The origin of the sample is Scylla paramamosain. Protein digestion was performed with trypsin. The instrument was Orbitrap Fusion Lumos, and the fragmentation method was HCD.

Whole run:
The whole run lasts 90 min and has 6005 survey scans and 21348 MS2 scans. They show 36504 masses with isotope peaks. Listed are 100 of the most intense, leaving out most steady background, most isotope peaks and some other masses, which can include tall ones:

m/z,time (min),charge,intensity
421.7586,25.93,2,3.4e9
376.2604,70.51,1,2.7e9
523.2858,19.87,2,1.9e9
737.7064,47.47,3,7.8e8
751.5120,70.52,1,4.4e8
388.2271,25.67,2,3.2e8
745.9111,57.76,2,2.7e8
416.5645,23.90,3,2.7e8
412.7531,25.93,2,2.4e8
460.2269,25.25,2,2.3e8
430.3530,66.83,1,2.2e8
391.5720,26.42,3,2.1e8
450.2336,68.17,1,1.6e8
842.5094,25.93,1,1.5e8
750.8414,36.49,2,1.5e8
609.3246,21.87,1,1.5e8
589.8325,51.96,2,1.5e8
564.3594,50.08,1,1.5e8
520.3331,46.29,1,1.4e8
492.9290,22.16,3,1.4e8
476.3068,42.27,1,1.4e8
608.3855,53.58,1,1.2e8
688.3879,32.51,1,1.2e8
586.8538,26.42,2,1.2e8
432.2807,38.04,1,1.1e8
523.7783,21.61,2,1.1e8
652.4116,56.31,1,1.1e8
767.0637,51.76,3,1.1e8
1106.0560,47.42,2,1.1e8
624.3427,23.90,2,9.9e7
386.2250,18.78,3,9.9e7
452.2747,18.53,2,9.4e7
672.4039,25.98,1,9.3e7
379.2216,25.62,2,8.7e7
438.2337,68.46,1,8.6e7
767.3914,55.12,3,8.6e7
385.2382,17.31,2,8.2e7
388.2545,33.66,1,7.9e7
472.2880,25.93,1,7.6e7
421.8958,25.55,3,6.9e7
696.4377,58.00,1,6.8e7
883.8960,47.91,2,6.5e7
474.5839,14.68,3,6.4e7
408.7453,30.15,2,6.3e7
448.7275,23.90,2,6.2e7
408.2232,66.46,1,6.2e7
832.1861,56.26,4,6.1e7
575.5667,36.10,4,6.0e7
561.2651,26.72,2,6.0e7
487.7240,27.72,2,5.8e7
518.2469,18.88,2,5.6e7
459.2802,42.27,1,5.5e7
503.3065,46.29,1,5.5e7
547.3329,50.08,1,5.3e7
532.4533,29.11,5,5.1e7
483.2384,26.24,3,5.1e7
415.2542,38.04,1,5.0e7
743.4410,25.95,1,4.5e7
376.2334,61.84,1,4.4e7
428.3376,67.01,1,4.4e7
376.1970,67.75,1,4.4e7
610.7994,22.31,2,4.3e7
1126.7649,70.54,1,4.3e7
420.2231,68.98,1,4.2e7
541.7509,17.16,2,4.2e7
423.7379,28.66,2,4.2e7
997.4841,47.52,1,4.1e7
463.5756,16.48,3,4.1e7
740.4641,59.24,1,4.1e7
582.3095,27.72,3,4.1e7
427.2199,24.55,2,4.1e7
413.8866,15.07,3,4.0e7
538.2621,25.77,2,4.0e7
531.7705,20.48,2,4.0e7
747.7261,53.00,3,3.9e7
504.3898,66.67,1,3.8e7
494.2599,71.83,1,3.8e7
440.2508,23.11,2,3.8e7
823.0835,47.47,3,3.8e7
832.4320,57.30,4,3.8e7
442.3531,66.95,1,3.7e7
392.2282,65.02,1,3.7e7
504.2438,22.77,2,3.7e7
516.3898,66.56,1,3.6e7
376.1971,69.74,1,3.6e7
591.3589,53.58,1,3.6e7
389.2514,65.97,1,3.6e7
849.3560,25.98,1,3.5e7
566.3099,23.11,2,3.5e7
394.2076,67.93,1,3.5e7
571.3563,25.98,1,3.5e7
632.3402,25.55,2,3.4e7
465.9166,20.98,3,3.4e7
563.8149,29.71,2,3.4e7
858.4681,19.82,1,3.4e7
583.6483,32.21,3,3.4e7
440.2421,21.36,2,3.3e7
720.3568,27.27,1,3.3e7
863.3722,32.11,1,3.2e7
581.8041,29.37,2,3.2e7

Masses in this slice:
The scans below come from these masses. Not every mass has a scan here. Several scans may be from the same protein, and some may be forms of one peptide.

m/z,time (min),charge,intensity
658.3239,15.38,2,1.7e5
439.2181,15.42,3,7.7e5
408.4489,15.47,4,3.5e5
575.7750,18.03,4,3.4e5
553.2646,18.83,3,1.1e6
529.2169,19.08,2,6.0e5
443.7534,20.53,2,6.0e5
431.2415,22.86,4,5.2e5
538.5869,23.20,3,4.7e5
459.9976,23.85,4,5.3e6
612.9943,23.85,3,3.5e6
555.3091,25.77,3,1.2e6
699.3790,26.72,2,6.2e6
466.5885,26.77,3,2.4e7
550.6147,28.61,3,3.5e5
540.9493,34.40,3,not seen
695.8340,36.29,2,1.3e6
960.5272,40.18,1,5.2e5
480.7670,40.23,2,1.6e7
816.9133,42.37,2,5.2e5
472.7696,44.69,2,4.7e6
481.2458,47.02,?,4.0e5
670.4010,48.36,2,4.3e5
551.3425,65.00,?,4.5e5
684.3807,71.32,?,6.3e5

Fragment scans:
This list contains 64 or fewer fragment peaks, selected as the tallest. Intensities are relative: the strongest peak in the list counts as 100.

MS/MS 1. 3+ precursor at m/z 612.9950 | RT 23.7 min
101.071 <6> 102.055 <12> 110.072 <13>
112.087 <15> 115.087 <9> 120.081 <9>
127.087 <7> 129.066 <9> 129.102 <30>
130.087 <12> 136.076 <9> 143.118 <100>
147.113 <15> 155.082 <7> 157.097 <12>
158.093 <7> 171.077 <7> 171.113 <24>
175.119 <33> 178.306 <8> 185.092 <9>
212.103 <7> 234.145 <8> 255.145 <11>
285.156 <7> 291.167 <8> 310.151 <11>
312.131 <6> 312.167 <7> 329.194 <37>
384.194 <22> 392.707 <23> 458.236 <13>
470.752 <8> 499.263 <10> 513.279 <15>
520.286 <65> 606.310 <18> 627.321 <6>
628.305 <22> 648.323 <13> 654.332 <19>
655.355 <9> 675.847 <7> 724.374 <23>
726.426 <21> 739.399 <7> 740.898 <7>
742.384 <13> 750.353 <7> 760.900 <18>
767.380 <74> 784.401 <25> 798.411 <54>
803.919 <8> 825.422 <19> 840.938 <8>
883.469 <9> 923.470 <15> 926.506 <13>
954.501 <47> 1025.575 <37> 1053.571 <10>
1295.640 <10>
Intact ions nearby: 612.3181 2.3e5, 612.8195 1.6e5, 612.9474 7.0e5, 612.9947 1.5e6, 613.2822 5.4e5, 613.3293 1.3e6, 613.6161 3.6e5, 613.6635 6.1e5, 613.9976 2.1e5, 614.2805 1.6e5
Assigned peaks: imm E at 102.06 | imm R-NH3 at 112.09 | int. GP-CO at 127.09 | int. VG-CO at 129.10 | a2 at 143.12 | int. GP at 155.08 | int. VG at 157.10 | y1-NH3 at 158.09 | int. P(ox)G at 171.08 | b2 at 171.11 | y1 at 175.12 | y2-NH3 at 255.15 | y3-NH3 at 312.17 | y3 at 329.19 | y7-NH3²⁺ at 384.19 | y7²⁺ at 392.71 | y4 at 458.24 | y9²⁺ at 470.75 | y15³⁺ at 513.28 | y10²⁺ at 520.29 | y12²⁺ at 606.31 | y6-NH3 at 654.33 | y13-NH3²⁺ at 675.85 | y14²⁺ at 740.90 | y15-NH3²⁺ at 760.90 | y7-NH3 at 767.38 | y7 at 784.40 | b8 at 798.41 | y16-NH3²⁺ at 825.42 | y8 at 883.47 | y9-NH3 at 923.47 | a10 at 926.51 | b10 at 954.50 | a11 at 1025.58 | b11 at 1053.57
Plausible peptides:
1. GIEGLRGDVGVP(ox)GREGPR, probability 75%
Source protein: Collagen IV NC1 domain-containing protein (O3P69_006573, A0AAW0U358), if the peptide is right

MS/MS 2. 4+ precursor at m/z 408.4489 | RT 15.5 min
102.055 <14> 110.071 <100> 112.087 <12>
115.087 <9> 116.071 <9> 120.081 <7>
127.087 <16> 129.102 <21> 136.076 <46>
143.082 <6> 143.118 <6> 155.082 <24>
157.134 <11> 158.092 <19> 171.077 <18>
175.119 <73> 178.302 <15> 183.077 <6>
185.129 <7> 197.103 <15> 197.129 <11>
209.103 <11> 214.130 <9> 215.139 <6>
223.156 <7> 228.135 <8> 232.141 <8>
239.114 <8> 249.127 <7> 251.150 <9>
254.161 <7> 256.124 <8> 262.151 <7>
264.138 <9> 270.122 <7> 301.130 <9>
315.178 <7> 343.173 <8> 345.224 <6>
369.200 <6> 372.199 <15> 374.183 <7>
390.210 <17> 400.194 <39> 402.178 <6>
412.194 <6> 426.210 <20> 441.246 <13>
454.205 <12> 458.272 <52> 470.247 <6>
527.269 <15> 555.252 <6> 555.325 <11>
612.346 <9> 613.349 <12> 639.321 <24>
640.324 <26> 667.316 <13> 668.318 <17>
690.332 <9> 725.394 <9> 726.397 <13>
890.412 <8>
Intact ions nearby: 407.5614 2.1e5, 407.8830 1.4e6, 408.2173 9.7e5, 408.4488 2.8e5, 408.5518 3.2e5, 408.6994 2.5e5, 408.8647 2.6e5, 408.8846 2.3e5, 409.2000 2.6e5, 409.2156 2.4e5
Assigned peaks: imm E at 102.06 | imm H at 110.07 | imm R-NH3 at 112.09 | imm Y at 136.08 | y1-NH3 at 158.09 | y1 at 175.12 | b2-NH3 at 183.08 | b3-H2O at 239.11 | y2 at 262.15 | y4²⁺ at 264.14 | b5-H2O²⁺ at 270.12 | y3-H2O at 372.20 | y3 at 390.21 | b4-H2O at 402.18 | y4 at 527.27 | y5 at 690.33 | y7 at 890.41
Plausible peptides:
1. QAGYHALAEYHQSR, probability 90%
Source protein: BRO1 domain-containing protein (O3P69_010403, A0AAW0TT00)

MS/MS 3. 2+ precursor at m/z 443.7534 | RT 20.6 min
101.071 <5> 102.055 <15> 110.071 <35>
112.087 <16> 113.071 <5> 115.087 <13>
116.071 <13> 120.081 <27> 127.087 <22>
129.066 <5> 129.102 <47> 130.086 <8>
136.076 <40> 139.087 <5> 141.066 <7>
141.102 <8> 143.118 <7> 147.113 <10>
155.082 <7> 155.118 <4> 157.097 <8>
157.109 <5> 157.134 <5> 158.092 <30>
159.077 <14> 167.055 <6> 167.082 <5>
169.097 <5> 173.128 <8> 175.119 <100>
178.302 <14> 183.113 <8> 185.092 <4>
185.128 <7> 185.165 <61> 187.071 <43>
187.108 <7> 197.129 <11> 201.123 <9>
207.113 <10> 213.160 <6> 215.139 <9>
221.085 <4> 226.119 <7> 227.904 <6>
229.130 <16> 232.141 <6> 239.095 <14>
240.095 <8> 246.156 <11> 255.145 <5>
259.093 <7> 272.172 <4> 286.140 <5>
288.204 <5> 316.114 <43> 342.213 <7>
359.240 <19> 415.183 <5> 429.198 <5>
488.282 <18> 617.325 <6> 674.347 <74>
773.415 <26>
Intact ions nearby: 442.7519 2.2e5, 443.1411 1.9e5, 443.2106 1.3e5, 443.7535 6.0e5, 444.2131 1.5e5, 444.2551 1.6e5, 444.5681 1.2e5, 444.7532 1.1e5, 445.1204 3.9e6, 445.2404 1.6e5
Assigned peaks: imm E at 102.06 | imm R-NH3 at 112.09 | y1-H2O at 157.11 | y1-NH3 at 158.09 | y1 at 175.12 | a2 at 185.17 | b2 at 213.16 | y2-NH3 at 229.13 | y2 at 246.16 | int. VGE at 286.14 | int. GEE at 316.11 | y3-NH3 at 342.21 | y3 at 359.24 | int. VGEE at 415.18 | int. GEEI at 429.20 | y4 at 488.28 | y5 at 617.33 | y6 at 674.35 | y7 at 773.42
Plausible peptides:
1. IVGEEIAR, probability 99%
Source protein: BRO1 domain-containing protein (O3P69_010403, A0AAW0TT00)

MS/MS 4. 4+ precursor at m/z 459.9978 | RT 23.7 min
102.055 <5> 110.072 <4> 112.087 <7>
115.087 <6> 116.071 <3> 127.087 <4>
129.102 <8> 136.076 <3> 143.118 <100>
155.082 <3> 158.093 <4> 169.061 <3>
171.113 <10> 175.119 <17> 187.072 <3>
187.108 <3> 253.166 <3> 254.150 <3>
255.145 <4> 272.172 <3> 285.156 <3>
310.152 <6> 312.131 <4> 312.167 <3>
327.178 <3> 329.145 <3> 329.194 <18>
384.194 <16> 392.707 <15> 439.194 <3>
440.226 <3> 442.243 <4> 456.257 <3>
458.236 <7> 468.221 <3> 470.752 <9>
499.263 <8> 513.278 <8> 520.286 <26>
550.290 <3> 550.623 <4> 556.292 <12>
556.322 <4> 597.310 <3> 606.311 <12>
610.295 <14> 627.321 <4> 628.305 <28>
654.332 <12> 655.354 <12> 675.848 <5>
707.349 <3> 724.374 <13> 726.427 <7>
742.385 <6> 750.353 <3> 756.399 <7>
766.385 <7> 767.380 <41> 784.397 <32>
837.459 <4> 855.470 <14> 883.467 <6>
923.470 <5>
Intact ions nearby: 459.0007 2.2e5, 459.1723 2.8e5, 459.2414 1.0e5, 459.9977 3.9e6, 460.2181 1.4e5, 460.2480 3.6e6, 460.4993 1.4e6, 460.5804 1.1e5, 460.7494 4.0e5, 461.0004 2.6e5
Assigned peaks: imm E at 102.06 | imm R-NH3 at 112.09 | int. GP-CO at 127.09 | a2 at 143.12 | int. GP at 155.08 | y1-NH3 at 158.09 | int. EG-H2O at 169.06 | b2 at 171.11 | y1 at 175.12 | int. EG at 187.07 | y2-NH3 at 255.15 | y2 at 272.17 | y3-NH3 at 312.17 | y6-H2O²⁺ at 327.18 | int. GDVG at 329.15 | y3 at 329.19 | y7-NH3²⁺ at 384.19 | y7²⁺ at 392.71 | y4-H2O at 440.23 | y8²⁺ at 442.24 | int. EGLR at 456.26 | y4 at 458.24 | y9²⁺ at 470.75 | y15³⁺ at 513.28 | y10²⁺ at 520.29 | y16³⁺ at 556.29 | y5-NH3 at 597.31 | y12²⁺ at 606.31 | int. P(ox)GREGP at 610.30 | y6-NH3 at 654.33 | y13-NH3²⁺ at 675.85 | y7-NH3 at 767.38 | y9-NH3 at 923.47
Plausible peptides:
1. GIEGLRGDVGVP(ox)GREGPR, probability 75%
Source protein: Collagen IV NC1 domain-containing protein (O3P69_006573, A0AAW0U358), if the peptide is right

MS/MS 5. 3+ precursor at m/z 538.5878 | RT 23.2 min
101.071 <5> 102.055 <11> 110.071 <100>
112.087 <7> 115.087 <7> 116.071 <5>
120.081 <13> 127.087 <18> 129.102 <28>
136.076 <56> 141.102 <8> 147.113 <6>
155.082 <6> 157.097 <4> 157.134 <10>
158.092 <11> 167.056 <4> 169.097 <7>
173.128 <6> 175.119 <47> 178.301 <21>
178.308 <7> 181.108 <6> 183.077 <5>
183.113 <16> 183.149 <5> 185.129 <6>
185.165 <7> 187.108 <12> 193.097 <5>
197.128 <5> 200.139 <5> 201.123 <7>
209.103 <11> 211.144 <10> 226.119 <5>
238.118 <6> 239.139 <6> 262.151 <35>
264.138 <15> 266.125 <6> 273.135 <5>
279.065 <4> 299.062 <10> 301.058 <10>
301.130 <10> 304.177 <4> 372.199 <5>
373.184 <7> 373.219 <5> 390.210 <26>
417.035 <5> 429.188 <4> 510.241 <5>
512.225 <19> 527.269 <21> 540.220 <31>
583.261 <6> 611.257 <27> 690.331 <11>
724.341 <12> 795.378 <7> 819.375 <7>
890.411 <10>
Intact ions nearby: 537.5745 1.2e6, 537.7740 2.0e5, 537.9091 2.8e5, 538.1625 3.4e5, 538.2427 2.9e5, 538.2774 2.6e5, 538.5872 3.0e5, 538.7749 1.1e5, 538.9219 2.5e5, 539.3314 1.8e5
Against scan 2, the neutral mass is about 17.02 Da lighter. Recurring here: that scan's y1, y2, y3, y4, y4²⁺, y5 and y7.
Assigned peaks: imm Q at 101.07 | imm E at 102.06 | imm H at 110.07 | imm R-NH3 at 112.09 | imm Y at 136.08 | a2 at 155.08 | int. AL-CO at 157.13 | y1-NH3 at 158.09 | y1 at 175.12 | int. HA-CO at 181.11 | b2 at 183.08 | int. AL at 185.13 | int. HA at 209.10 | y2 at 262.15 | y4²⁺ at 264.14 | int. HQ at 266.13 | int. YH-CO at 273.14 | int. YH at 301.13 | y3-H2O at 372.20 | y3-NH3 at 373.18 | y3 at 390.21 | int. YHQ at 429.19 | y4-NH3 at 510.24 | a5 at 512.23 | y4 at 527.27 | b5 at 540.22 | a6 at 583.26 | b6 at 611.26 | y5 at 690.33 | b7 at 724.34 | b8 at 795.38 | y6 at 819.38 | y7 at 890.41
Plausible peptides:
1. (pyro)-QAGYHALAEYHQSR, probability 99%
Source protein: BRO1 domain-containing protein (O3P69_010403, A0AAW0TT00)

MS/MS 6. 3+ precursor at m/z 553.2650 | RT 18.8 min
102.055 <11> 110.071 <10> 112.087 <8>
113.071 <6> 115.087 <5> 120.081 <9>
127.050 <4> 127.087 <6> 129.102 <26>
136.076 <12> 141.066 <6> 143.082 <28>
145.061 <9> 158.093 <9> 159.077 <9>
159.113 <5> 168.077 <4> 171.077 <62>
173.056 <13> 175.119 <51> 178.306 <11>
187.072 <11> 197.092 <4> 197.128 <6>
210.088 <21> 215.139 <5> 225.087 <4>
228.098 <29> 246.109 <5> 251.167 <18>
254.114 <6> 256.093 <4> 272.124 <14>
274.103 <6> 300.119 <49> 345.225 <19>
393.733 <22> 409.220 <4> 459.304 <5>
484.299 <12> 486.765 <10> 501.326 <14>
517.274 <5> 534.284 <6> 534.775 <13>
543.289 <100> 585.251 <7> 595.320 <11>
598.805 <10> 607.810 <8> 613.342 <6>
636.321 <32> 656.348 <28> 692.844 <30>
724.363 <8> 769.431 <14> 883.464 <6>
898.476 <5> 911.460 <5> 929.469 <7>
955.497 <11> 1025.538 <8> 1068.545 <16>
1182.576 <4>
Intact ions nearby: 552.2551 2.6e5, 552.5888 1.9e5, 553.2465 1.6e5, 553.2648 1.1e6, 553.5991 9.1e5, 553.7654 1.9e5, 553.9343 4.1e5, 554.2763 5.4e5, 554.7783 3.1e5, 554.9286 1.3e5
Assigned peaks: imm E at 102.06 | imm R-NH3 at 112.09 | int. GT-H2O at 141.07 | int. P(ox)G-CO at 143.08 | a2 at 145.06 | y1-NH3 at 158.09 | int. GT at 159.08 | int. P(ox)G at 171.08 | b2 at 173.06 | y1 at 175.12 | int. GE at 187.07 | a3 at 246.11 | y4²⁺ at 251.17 | int. GTP(ox)-H2O at 254.11 | b3-H2O at 256.09 | int. GTP(ox) at 272.12 | b3 at 274.10 | int. P(ox)GE at 300.12 | y3 at 345.23 | y7²⁺ at 393.73 | y4-NH3 at 484.30 | y9²⁺ at 486.77 | y4 at 501.33 | y10-H2O²⁺ at 534.28 | y10-NH3²⁺ at 534.78 | y10²⁺ at 543.29 | int. P(ox)GEIGD at 585.25 | y11-H2O²⁺ at 598.81 | y11²⁺ at 607.81 | y12²⁺ at 636.32 | y6-NH3 at 656.35 | y13²⁺ at 692.84 | y7-NH3 at 769.43 | y8-NH3 at 898.48 | y9-NH3 at 955.50 | y10-NH3 at 1068.55
Plausible peptides:
1. DGTP(ox)GEP(ox)GEIGDRGLR, probability 90%
Source protein: Collagen IV NC1 domain-containing protein (O3P69_006573, A0AAW0U358)

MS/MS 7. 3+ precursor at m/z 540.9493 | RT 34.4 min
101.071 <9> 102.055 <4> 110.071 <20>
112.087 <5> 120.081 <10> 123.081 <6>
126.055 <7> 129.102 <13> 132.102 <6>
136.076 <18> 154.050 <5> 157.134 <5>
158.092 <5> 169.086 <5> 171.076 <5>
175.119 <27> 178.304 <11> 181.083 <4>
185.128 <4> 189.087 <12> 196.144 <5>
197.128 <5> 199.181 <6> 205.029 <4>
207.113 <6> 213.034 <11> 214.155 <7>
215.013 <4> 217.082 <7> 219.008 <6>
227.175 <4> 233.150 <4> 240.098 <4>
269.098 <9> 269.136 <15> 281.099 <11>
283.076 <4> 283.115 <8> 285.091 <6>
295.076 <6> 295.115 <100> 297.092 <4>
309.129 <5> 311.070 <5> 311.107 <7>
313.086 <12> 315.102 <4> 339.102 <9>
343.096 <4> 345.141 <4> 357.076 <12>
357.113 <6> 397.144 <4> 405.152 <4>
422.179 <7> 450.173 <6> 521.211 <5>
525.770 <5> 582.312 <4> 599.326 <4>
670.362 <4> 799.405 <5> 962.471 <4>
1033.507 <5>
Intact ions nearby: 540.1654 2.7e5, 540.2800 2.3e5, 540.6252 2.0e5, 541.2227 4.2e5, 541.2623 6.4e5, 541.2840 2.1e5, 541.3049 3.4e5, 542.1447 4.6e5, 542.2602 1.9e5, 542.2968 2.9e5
Assigned peaks: imm Q at 101.07 | imm E at 102.06 | imm R-NH3 at 112.09 | imm Y at 136.08 | y1-NH3 at 158.09 | y1 at 175.12 | a2 at 189.09 | b2 at 217.08 | b3 at 345.14 | y8²⁺ at 525.77 | y9²⁺ at 582.31 | y5-NH3 at 670.36 | y6-NH3 at 799.41 | y7-NH3 at 962.47 | y8-NH3 at 1033.51
Plausible peptides:
1. SEQLLAYEQLRDR, probability 90%
Source protein: Uncharacterized protein (O3P69_020169, A0AAW0TK34)

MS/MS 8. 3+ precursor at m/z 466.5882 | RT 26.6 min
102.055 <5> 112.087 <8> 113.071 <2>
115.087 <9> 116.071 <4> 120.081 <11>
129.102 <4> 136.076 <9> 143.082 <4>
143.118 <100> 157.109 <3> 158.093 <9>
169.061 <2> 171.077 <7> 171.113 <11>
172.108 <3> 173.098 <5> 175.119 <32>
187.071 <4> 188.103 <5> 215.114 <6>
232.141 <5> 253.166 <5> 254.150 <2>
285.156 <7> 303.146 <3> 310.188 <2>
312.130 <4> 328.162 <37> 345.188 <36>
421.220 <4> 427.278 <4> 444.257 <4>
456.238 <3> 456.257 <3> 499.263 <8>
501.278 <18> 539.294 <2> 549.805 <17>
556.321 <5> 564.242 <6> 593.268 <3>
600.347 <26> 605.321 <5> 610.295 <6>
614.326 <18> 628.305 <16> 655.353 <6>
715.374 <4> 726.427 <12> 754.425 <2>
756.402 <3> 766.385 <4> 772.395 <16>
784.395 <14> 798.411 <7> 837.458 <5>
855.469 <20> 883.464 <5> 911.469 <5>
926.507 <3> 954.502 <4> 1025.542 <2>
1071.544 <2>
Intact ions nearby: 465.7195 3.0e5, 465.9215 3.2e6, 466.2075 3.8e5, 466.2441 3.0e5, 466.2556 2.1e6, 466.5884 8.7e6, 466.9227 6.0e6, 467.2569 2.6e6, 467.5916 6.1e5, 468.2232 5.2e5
Assigned peaks: imm E at 102.06 | imm R-NH3 at 112.09 | int. P(ox)G-CO at 143.08 | a2 at 143.12 | y1-H2O at 157.11 | y1-NH3 at 158.09 | int. EG-H2O at 169.06 | int. P(ox)G at 171.08 | b2 at 171.11 | y3²⁺ at 173.10 | y1 at 175.12 | int. EG at 187.07 | y2-NH3 at 215.11 | y2 at 232.14 | y3-NH3 at 328.16 | y3 at 345.19 | y4 at 444.26 | y9-NH3²⁺ at 456.24 | int. EGLR at 456.26 | y5 at 501.28 | y11²⁺ at 549.81 | y6 at 600.35 | y12-H2O²⁺ at 605.32 | y12²⁺ at 614.33 | y7 at 715.37 | y8 at 772.40 | b8 at 798.41 | y9-NH3 at 911.47 | a10 at 926.51 | b10 at 954.50
Plausible peptides:
1. GIEGLRGDVGVP(ox)GR, probability 90%
Source protein: Collagen IV NC1 domain-containing protein (O3P69_006573, A0AAW0U358)

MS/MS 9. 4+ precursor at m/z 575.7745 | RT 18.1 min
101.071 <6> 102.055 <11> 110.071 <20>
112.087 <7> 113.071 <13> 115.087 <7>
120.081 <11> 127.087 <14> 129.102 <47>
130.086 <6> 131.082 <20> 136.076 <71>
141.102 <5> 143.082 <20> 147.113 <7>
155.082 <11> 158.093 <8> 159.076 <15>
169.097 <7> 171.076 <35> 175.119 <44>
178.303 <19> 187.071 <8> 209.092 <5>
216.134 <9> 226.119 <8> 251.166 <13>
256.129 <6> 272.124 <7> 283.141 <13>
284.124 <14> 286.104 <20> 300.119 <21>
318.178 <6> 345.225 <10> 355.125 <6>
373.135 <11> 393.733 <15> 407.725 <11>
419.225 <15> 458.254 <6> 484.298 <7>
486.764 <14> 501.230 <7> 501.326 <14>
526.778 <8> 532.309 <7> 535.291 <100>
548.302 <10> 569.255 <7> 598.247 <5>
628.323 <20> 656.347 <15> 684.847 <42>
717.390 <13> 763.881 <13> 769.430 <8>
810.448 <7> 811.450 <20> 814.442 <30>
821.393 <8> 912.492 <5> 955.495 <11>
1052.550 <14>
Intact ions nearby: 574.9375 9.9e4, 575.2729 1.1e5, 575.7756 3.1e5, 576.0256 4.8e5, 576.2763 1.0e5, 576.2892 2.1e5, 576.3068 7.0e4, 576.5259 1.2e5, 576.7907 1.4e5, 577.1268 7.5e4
Against scan 6, the neutral mass is about 642.30 Da heavier. The peaks in common include scan 6's y1, y3, y4, y4²⁺, y7²⁺ and y9²⁺.
Assigned peaks: imm E at 102.06 | imm R-NH3 at 112.09 | int. PG-CO at 127.09 | a2 at 131.08 | int. P(ox)G-CO at 143.08 | int. PG at 155.08 | y1-NH3 at 158.09 | b2 at 159.08 | int. P(ox)G at 171.08 | y1 at 175.12 | int. GE at 187.07 | int. SK at 216.13 | y4²⁺ at 251.17 | b3 at 272.12 | int. GEP at 284.12 | int. P(ox)GD at 286.10 | int. P(ox)GE at 300.12 | y3 at 345.23 | int. P(ox)GDS at 373.14 | y7²⁺ at 393.73 | y8²⁺ at 458.25 | y4-NH3 at 484.30 | y9²⁺ at 486.76 | int. P(ox)GDSK at 501.23 | y4 at 501.33 | y10-NH3²⁺ at 526.78 | y10²⁺ at 535.29 | int. PGEIGD at 569.26 | y12²⁺ at 628.32 | y6-NH3 at 656.35 | y13²⁺ at 684.85 | y15²⁺ at 763.88 | y7-NH3 at 769.43 | y16²⁺ at 821.39 | y9-NH3 at 955.50 | y10-NH3 at 1052.55
Plausible peptides:
1. GTP(ox)GDSKDGTP(ox)GEPGEIGDRGLR, probability 70%
Source protein: Collagen IV NC1 domain-containing protein (O3P69_006573, A0AAW0U358), if the peptide is right

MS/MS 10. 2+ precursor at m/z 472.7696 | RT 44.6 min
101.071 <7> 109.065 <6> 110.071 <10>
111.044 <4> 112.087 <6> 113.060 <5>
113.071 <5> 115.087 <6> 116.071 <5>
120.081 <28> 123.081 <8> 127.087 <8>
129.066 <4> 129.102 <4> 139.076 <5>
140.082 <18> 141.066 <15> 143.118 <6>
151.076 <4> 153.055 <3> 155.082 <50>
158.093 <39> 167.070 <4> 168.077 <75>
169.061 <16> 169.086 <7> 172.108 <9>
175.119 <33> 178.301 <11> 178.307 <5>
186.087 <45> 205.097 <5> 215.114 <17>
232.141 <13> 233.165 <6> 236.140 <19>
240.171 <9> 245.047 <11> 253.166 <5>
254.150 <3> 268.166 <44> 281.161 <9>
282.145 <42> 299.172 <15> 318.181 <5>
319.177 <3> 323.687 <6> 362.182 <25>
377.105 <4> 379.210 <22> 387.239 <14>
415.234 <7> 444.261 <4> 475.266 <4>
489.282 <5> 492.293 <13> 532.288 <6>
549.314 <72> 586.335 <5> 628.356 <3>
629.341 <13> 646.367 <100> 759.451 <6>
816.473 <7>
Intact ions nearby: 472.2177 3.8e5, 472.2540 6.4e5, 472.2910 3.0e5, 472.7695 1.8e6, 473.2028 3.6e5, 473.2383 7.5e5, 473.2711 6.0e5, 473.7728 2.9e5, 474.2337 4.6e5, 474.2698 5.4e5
Assigned peaks: a1 at 101.07 | imm R-NH3 at 112.09 | imm F at 120.08 | int. PG-CO at 127.09 | int. PG at 155.08 | a2 at 158.09 | b2-H2O at 168.08 | b2-NH3 at 169.06 | y1 at 175.12 | b2 at 186.09 | int. FG at 205.10 | y2-NH3 at 215.11 | y2 at 232.14 | int. GLP at 268.17 | b3-H2O at 281.16 | b3-NH3 at 282.15 | b3 at 299.17 | int. GLF at 318.18 | y6²⁺ at 323.69 | y3-NH3 at 362.18 | y3 at 379.21 | int. PGLF at 415.23 | y4-NH3 at 475.27 | y4 at 492.29 | y5-NH3 at 532.29 | y5 at 549.31 | y6-NH3 at 629.34 | y6 at 646.37 | y7 at 759.45 | y8 at 816.47
Plausible peptides:
1. QGLPGLFGR, probability 99%
Source protein: Collagen IV NC1 domain-containing protein (O3P69_006573, A0AAW0U358)

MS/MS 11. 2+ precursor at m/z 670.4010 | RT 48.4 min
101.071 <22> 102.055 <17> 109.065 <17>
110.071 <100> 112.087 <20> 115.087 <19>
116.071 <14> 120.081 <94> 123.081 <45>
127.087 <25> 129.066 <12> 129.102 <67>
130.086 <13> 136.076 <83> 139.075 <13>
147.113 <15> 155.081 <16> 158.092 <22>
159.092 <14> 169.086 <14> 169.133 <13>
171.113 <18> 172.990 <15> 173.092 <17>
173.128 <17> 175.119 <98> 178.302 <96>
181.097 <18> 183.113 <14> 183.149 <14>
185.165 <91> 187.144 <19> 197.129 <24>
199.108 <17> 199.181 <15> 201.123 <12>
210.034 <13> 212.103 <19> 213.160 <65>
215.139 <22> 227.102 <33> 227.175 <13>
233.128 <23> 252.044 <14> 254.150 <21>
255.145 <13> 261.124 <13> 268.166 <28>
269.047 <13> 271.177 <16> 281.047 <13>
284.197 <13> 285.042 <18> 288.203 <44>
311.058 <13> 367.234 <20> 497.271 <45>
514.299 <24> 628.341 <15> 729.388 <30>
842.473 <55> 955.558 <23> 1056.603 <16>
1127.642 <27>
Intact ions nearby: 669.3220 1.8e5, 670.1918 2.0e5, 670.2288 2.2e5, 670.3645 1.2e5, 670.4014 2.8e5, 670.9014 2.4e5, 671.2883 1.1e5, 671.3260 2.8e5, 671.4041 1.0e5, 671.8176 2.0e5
Assigned peaks: imm E at 102.06 | imm R-NH3 at 112.09 | y1-NH3 at 158.09 | y1 at 175.12 | a2 at 185.17 | b2 at 213.16 | y2-NH3 at 271.18 | b3 at 284.20 | y2 at 288.20 | b4-H2O at 367.23 | y4-NH3 at 497.27 | y4 at 514.30 | y5 at 628.34 | y6 at 729.39 | y7 at 842.47 | y8 at 955.56 | y9 at 1056.60 | y10 at 1127.64
Plausible peptides:
1. IVATILTNPELR, probability 99%
Source protein: Aspartate aminotransferase (O3P69_007317, A0AAW0V3Y0)

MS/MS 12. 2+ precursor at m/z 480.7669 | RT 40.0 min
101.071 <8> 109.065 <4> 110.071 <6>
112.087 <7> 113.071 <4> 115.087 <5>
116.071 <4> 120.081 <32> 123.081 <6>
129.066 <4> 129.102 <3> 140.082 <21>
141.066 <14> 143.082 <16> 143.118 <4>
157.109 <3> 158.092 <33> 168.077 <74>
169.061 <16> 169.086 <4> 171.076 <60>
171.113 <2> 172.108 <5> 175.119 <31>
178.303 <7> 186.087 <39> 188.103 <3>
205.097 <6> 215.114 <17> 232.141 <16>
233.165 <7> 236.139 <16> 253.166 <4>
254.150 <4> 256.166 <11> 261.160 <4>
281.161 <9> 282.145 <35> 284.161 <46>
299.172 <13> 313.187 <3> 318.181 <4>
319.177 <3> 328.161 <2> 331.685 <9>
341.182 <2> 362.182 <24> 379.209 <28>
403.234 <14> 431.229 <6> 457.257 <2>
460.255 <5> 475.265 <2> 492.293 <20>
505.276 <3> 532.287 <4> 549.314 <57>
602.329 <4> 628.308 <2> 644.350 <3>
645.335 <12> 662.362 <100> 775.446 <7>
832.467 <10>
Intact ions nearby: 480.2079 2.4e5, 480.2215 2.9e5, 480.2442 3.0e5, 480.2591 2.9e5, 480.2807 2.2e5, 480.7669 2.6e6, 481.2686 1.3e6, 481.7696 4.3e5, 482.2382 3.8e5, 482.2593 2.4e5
Against scan 10, the neutral mass is about 15.99 Da heavier. The peaks in common include that scan's b2, b3, y1, y2, y3, y4 and y5. Moved by the same mass, divided by the ion's charge: that scan's y6 to 662.36, y6²⁺ to 331.69, y7 to 775.45, y8 to 832.47.
Assigned peaks: a1 at 101.07 | imm R-NH3 at 112.09 | imm F at 120.08 | int. P(ox)G-CO at 143.08 | int. GL-CO at 143.12 | y1-H2O at 157.11 | a2 at 158.09 | b2-H2O at 168.08 | b2-NH3 at 169.06 | int. P(ox)G at 171.08 | int. GL at 171.11 | y1 at 175.12 | b2 at 186.09 | int. FG at 205.10 | y2-NH3 at 215.11 | y2 at 232.14 | int. LF-CO at 233.17 | int. LF at 261.16 | b3-H2O at 281.16 | b3-NH3 at 282.15 | int. GLP(ox) at 284.16 | b3 at 299.17 | int. GLF at 318.18 | y6²⁺ at 331.69 | int. GLP(ox)G at 341.18 | y3-NH3 at 362.18 | y3 at 379.21 | int. P(ox)GLF at 431.23 | y4-NH3 at 475.27 | y4 at 492.29 | y5-NH3 at 532.29 | y5 at 549.31 | y6-NH3 at 645.34 | y6 at 662.36 | y7 at 775.45 | y8 at 832.47
Plausible peptides:
1. QGLP(ox)GLFGR, probability 90%
Source protein: Collagen IV NC1 domain-containing protein (O3P69_006573, A0AAW0U358)

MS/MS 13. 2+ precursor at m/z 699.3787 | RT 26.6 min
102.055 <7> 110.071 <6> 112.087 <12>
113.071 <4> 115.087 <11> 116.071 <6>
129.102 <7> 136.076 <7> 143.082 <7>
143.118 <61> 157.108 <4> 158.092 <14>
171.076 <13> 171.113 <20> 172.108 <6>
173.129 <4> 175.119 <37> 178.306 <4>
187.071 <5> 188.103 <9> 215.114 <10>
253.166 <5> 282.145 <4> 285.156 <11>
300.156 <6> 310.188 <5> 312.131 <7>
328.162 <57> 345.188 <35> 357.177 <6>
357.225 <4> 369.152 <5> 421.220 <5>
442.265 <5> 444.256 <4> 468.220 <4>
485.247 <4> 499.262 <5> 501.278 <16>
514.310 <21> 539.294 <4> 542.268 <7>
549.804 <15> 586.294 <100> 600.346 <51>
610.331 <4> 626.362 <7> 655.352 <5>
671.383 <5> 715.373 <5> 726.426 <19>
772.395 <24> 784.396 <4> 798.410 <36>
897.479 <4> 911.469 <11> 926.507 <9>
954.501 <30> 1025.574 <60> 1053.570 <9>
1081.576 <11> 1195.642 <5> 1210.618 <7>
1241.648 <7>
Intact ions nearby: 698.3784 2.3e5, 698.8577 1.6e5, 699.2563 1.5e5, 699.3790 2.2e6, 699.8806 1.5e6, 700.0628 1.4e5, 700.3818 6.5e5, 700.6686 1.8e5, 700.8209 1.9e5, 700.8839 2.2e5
The same neutral mass as scan 8, in a different charge state and at about the same time. Recurring here: that scan's y1, y3, y4, y5, y6, y7, y8 and y11²⁺.
Assigned peaks: imm E at 102.06 | imm R-NH3 at 112.09 | int. P(ox)G-CO at 143.08 | a2 at 143.12 | y1-H2O at 157.11 | y1-NH3 at 158.09 | int. P(ox)G at 171.08 | b2 at 171.11 | y1 at 175.12 | int. EG at 187.07 | y2-NH3 at 215.11 | b3-H2O at 282.15 | b3 at 300.16 | y3-NH3 at 328.16 | y3 at 345.19 | b4 at 357.18 | y4 at 444.26 | y5 at 501.28 | y11²⁺ at 549.80 | y6 at 600.35 | b6 at 626.36 | y7 at 715.37 | y8 at 772.40 | b8 at 798.41 | b9 at 897.48 | y9-NH3 at 911.47 | a10 at 926.51 | b10 at 954.50 | a11 at 1025.57 | b11 at 1053.57 | y11-NH3 at 1081.58 | y12-NH3 at 1210.62
Plausible peptides:
1. GIEGLRGDVGVP(ox)GR, probability 75%
Source protein: Collagen IV NC1 domain-containing protein (O3P69_006573, A0AAW0U358), if the peptide is right

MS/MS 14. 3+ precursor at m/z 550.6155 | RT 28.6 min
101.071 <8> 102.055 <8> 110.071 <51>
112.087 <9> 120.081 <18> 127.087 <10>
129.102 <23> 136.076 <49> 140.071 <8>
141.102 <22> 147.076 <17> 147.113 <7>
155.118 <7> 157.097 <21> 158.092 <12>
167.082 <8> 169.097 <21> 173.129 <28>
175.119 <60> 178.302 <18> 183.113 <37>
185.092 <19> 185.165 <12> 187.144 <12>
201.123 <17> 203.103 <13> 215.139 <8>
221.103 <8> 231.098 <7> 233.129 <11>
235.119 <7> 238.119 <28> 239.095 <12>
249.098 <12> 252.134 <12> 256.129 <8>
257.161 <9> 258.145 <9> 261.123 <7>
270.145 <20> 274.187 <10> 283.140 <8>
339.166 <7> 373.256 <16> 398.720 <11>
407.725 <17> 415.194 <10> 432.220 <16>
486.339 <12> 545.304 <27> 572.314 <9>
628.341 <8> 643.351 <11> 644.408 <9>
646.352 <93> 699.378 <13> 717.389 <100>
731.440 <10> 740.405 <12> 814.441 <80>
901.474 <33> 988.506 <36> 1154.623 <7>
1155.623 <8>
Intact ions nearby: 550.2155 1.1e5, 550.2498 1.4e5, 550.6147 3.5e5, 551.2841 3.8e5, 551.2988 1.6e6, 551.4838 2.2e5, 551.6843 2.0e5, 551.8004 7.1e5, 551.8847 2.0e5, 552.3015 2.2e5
Assigned peaks: imm Q at 101.07 | imm E at 102.06 | imm H at 110.07 | imm R-NH3 at 112.09 | imm Y at 136.08 | y1-NH3 at 158.09 | y1 at 175.12 | a2 at 203.10 | b2 at 231.10 | y2-NH3 at 257.16 | y2 at 274.19 | y3 at 373.26 | y4 at 486.34 | y6 at 644.41 | y7 at 731.44 | y10 at 1154.62 | y10 isotope at 1155.62
Plausible peptides:
1. TEQHPYYSGTLVVR, probability 99%
Source protein: Collagen IV NC1 domain-containing protein (O3P69_006573, A0AAW0U358)

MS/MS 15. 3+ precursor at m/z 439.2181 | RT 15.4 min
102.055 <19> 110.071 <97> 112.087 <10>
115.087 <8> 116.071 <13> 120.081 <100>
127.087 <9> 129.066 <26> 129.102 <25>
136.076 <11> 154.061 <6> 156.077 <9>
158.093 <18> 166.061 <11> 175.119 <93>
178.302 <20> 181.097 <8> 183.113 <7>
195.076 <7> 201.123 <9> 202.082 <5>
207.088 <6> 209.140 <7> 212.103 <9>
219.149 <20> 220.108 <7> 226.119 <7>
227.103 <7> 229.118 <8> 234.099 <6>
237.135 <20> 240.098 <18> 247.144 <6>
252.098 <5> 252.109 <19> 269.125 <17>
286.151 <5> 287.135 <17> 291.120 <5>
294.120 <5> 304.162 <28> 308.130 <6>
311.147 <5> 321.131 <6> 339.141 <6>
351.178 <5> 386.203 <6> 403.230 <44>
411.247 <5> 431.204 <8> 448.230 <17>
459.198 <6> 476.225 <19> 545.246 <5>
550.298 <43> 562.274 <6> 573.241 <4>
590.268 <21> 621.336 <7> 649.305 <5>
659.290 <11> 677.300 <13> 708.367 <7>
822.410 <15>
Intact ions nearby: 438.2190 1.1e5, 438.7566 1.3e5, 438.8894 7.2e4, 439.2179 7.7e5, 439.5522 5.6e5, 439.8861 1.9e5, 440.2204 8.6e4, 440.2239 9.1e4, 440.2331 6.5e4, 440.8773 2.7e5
Assigned peaks: a1 at 102.06 | imm H at 110.07 | imm R-NH3 at 112.09 | imm F at 120.08 | y1-NH3 at 158.09 | y1 at 175.12 | int. VE-CO at 201.12 | int. NS at 202.08 | int. VH-CO at 209.14 | int. FV-CO at 219.15 | int. VE at 229.12 | int. VH at 237.14 | b2-H2O at 240.10 | int. FV at 247.14 | int. HN at 252.11 | y2-H2O at 286.15 | y2-NH3 at 287.14 | y2 at 304.16 | int. HNS-H2O at 321.13 | int. HNS at 339.14 | int. VHN at 351.18 | y3-NH3 at 386.20 | y3 at 403.23 | b4-H2O at 476.23 | y4 at 550.30 | b5-H2O at 590.27 | y5 at 621.34 | b6-H2O at 677.30 | y6 at 708.37 | y7 at 822.41
Plausible peptides:
1. EQVHNSAFVER, probability 99%
Source protein: Heat shock protein 83 (HSP90, H8Y0Y8)

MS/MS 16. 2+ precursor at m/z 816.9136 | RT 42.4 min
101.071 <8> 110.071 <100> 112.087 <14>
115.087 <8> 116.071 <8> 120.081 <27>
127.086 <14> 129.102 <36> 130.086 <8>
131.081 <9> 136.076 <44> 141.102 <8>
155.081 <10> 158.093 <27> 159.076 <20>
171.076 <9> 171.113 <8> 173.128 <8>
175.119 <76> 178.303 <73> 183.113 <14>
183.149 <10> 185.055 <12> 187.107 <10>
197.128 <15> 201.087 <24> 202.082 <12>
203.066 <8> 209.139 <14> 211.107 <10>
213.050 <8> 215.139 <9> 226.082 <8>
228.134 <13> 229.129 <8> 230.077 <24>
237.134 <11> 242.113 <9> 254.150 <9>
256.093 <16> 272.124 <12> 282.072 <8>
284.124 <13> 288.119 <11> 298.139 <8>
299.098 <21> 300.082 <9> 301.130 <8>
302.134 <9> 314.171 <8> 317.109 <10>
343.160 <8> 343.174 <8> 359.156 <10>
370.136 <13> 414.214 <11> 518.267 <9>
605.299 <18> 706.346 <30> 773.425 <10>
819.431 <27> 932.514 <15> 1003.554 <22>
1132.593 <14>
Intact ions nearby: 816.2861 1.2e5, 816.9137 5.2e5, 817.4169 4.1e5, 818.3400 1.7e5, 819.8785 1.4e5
Assigned peaks: imm R-NH3 at 112.09 | y1-NH3 at 158.09 | y1 at 175.12 | b2-NH3 at 211.11 | b2 at 228.13 | y2-NH3 at 229.13 | int. AEA at 272.12 | int. SAE at 288.12 | int. NDS-H2O at 299.10 | int. EAL at 314.17 | int. NDS at 317.11 | b3 at 343.16 | y3-NH3 at 343.17 | int. SAEA at 359.16 | y5 at 518.27 | y6 at 605.30 | y7 at 706.35 | y8 at 819.43 | y9 at 932.51 | y10 at 1003.55 | y11 at 1132.59
Plausible peptides:
1. INDSAEALLTSASNAR, probability 99%
Source protein: Uncharacterized protein (O3P69_020169, A0AAW0TK34)

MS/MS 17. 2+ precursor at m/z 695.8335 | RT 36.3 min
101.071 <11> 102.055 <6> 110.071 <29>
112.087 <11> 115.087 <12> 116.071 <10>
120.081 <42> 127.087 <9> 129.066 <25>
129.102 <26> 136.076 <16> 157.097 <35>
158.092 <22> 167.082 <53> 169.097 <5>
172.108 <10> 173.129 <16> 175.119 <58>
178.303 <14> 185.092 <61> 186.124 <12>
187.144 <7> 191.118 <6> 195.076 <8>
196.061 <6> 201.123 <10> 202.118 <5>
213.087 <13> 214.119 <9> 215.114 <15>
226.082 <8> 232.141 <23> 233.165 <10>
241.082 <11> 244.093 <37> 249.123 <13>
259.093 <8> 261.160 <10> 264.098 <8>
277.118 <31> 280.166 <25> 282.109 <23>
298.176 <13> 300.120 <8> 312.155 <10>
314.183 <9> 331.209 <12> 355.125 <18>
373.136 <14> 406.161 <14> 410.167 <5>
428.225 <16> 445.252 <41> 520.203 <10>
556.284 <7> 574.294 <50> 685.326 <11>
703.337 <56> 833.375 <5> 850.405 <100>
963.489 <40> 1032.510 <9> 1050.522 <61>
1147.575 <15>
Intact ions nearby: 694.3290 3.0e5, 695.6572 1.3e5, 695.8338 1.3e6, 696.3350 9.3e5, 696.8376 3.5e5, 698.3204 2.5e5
Assigned peaks: a2 at 101.07 | imm E at 102.06 | imm R-NH3 at 112.09 | imm F at 120.08 | b2 at 129.07 | int. VG-CO at 129.10 | int. VG at 157.10 | y1-NH3 at 158.09 | int. PS-H2O at 167.08 | int. SL-CO at 173.13 | y1 at 175.12 | int. PS at 185.09 | int. NV-CO at 186.12 | int. SL at 201.12 | int. DP at 213.09 | int. NV at 214.12 | y2-NH3 at 215.11 | b3-H2O at 226.08 | y2 at 232.14 | int. LF-CO at 233.17 | int. EE-H2O at 241.08 | b3 at 244.09 | int. FE-CO at 249.12 | int. EE at 259.09 | int. LF at 261.16 | int. FE at 277.12 | int. PSL-H2O at 280.17 | int. DPS-H2O at 282.11 | int. PSL at 298.18 | int. DPS at 300.12 | y3-NH3 at 314.18 | y3 at 331.21 | int. EEN-H2O at 355.13 | int. EEN at 373.14 | int. FEE at 406.16 | b5-H2O at 410.17 | y4-NH3 at 428.23 | y4 at 445.25 | int. FEEN at 520.20 | y5-H2O at 556.28 | y5 at 574.29 | y6-H2O at 685.33 | y6 at 703.34 | y7-NH3 at 833.38 | y7 at 850.41 | y8 at 963.49 | y9-H2O at 1032.51 | y9 at 1050.52 | y10 at 1147.58
Plausible peptides:
1. AGDPSLFEENVGR, probability 99%
Source protein: BRO1 domain-containing protein (O3P69_010403, A0AAW0TT00)

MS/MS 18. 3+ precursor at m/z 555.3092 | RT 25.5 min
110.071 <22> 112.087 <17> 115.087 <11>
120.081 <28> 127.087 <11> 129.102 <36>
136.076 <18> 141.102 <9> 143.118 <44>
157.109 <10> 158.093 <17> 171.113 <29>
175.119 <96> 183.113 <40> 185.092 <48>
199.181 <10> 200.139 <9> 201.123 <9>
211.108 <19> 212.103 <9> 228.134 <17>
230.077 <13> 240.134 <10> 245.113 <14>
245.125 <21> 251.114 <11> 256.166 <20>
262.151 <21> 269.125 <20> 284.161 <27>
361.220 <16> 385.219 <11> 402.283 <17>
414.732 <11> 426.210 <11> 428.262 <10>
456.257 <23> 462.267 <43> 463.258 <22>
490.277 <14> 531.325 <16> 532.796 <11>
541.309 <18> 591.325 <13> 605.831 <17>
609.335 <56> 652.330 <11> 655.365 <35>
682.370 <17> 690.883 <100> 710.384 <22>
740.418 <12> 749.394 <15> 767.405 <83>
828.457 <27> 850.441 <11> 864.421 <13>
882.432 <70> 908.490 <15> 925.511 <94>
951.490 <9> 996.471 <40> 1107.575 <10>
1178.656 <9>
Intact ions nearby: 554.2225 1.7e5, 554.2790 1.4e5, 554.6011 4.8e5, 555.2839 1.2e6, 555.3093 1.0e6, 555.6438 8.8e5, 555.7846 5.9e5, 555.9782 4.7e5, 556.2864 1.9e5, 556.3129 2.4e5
Assigned peaks: imm R-NH3 at 112.09 | y1-H2O at 157.11 | y1-NH3 at 158.09 | y1 at 175.12 | b2 at 185.09 | a3 at 256.17 | b3 at 284.16 | int. VER at 385.22 | y3 at 402.28 | y7²⁺ at 414.73 | int. AVER at 456.26 | y8²⁺ at 463.26 | y4 at 531.33 | y9-NH3²⁺ at 532.80 | y9²⁺ at 541.31 | y10²⁺ at 605.83 | int. PPAEEK at 652.33 | y11²⁺ at 655.37 | y12-NH3²⁺ at 682.37 | y12²⁺ at 690.88 | y13²⁺ at 740.42 | y7 at 828.46 | y8-NH3 at 908.49 | y8 at 925.51
Plausible peptides:
1. (ac)-AAVAVERPPAEEKVR, probability 99%
Source protein: Septin (V9I2Z6)
Probable co-eluting peptide: LNDGTFTVSR/2 at m/z 555.28, with b2 at 228.13 | y2 at 262.15 | y3 at 361.22 | y4 at 462.27 | y5 at 609.34 | y6 at 710.38 | y7 at 767.41 | y8 at 882.43 | y9 at 996.47

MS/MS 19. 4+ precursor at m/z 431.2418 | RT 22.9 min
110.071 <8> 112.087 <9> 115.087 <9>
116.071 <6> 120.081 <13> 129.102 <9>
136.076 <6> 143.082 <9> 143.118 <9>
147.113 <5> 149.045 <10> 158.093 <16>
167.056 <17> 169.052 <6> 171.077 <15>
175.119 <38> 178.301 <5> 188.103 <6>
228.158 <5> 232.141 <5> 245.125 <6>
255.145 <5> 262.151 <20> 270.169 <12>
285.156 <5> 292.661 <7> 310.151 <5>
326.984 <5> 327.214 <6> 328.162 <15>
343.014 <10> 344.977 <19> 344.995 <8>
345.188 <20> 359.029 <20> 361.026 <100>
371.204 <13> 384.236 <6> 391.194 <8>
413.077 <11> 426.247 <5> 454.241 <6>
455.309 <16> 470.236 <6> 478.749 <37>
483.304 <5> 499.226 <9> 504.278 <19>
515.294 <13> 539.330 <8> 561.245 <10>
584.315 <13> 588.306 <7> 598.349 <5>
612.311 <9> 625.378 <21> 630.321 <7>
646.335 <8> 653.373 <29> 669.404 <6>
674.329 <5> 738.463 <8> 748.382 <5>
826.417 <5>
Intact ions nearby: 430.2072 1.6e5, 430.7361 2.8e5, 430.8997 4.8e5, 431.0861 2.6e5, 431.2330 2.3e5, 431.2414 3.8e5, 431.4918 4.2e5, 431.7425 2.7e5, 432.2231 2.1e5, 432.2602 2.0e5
Assigned peaks: imm R-NH3 at 112.09 | a2 at 143.12 | y1-NH3 at 158.09 | y1 at 175.12 | y2 at 232.14 | b3 at 327.21 | y3-NH3 at 328.16 | y3 at 345.19 | b4 at 384.24 | int. RGVP(ox) at 426.25 | a5 at 455.31 | y9-NH3²⁺ at 470.24 | y9²⁺ at 478.75 | b5 at 483.30 | int. P(ox)GRDG at 499.23 | y5 at 515.29 | y6-H2O at 612.31 | a7 at 625.38 | y6 at 630.32 | b7 at 653.37 | y8-NH3 at 826.42
Plausible peptides:
1. GLRGVP(ox)GIP(ox)GRDGIP(ox)GR, probability 75%
Source protein: Collagen IV NC1 domain-containing protein (O3P69_006573, A0AAW0U358), if the peptide is right

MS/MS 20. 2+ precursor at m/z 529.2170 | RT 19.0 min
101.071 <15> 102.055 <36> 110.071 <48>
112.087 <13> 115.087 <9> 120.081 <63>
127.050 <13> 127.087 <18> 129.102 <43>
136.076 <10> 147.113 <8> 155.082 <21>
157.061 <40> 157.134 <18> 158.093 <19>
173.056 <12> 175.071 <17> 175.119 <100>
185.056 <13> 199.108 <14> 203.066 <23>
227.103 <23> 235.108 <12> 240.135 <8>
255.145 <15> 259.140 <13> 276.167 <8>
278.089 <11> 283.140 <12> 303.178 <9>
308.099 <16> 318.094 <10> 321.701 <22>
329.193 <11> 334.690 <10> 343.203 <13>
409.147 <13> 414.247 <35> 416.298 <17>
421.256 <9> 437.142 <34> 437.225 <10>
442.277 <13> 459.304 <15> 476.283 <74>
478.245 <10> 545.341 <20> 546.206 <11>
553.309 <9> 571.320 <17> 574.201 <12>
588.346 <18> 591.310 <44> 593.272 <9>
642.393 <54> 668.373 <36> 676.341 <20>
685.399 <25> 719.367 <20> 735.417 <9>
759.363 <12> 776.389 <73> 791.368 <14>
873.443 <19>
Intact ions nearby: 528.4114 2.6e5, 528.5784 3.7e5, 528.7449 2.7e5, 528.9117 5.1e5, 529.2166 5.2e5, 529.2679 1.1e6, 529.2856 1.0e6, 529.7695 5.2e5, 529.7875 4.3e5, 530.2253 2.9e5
Assigned peaks: imm R-NH3 at 112.09 | imm F at 120.08 | y1-NH3 at 158.09 | a2 at 175.07 | y1 at 175.12 | b2-H2O at 185.06 | b2 at 203.07 | b3 at 318.09 | y4-CH4SO at 414.25 | y4 at 478.25 | y5 at 593.27 | y6-CH4SO at 676.34 | y7-CH4SO at 791.37
Plausible peptides:
1. SDDFDGM(ox)VR, probability 99%
Source protein: Uncharacterized protein (O3P69_020169, A0AAW0TK34)

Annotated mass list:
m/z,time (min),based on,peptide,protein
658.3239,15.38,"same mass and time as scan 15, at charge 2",EQVHNSAFVER,HSP90
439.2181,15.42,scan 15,EQVHNSAFVER,HSP90
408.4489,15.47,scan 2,QAGYHALAEYHQSR,BRO1 domain-containing protein (A0AAW0TT00)
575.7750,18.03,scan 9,GTP(ox)GDSKDGTP(ox)GEPGEIGDRGLR (uncertain),"Collagen IV NC1 domain-containing protein (A0AAW0U358), if the peptide is right"
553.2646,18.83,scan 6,DGTP(ox)GEP(ox)GEIGDRGLR,Collagen IV NC1 domain-containing protein (A0AAW0U358)
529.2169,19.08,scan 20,SDDFDGM(ox)VR,Uncharacterized protein (A0AAW0TK34)
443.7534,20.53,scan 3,IVGEEIAR,BRO1 domain-containing protein (A0AAW0TT00)
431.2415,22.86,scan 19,GLRGVP(ox)GIP(ox)GRDGIP(ox)GR (uncertain),"Collagen IV NC1 domain-containing protein (A0AAW0U358), if the peptide is right"
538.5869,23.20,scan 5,(pyro)-QAGYHALAEYHQSR,BRO1 domain-containing protein (A0AAW0TT00)
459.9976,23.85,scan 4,GIEGLRGDVGVP(ox)GREGPR (uncertain),"Collagen IV NC1 domain-containing protein (A0AAW0U358), if the peptide is right"
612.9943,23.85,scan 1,GIEGLRGDVGVP(ox)GREGPR (uncertain),"Collagen IV NC1 domain-containing protein (A0AAW0U358), if the peptide is right"
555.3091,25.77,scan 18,(ac)-AAVAVERPPAEEKVR,Septin (V9I2Z6)
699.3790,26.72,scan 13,GIEGLRGDVGVP(ox)GR (uncertain),"Collagen IV NC1 domain-containing protein (A0AAW0U358), if the peptide is right"
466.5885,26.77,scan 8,GIEGLRGDVGVP(ox)GR,Collagen IV NC1 domain-containing protein (A0AAW0U358)
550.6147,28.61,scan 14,TEQHPYYSGTLVVR,Collagen IV NC1 domain-containing protein (A0AAW0U358)
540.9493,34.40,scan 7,SEQLLAYEQLRDR,Uncharacterized protein (A0AAW0TK34)
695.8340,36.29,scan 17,AGDPSLFEENVGR,BRO1 domain-containing protein (A0AAW0TT00)
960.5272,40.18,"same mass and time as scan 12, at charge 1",QGLP(ox)GLFGR,Collagen IV NC1 domain-containing protein (A0AAW0U358)
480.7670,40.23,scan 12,QGLP(ox)GLFGR,Collagen IV NC1 domain-containing protein (A0AAW0U358)
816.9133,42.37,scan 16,INDSAEALLTSASNAR,Uncharacterized protein (A0AAW0TK34)
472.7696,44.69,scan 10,QGLPGLFGR,Collagen IV NC1 domain-containing protein (A0AAW0U358)
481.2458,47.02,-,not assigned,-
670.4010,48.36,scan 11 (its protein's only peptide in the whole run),IVATILTNPELR,Aspartate aminotransferase (A0AAW0V3Y0) (rests on one peptide)
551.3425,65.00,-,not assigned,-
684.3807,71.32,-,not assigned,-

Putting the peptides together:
- Scans 2, 3, 5 and 17: 3 peptides of BRO1 domain-containing protein (O3P69_010403, A0AAW0TT00). These scans cover residues 251-264, 271-278 and 293-305 of its 861 residues.
- Scans 6, 8, 10, 12 and 14: 4 peptides of Collagen IV NC1 domain-containing protein (O3P69_006573, A0AAW0U358). These scans cover residues 995-1010, 1143-1151, 1471-1484 and 1973-1986 of its 2203 residues. Scans 1, 4, 9, 13 and 19 may belong here too.
- Scans 7, 16 and 20: 3 peptides of Uncharacterized protein (O3P69_020169, A0AAW0TK34). These scans cover residues 10-25, 111-119 and 165-177 of its 319 residues.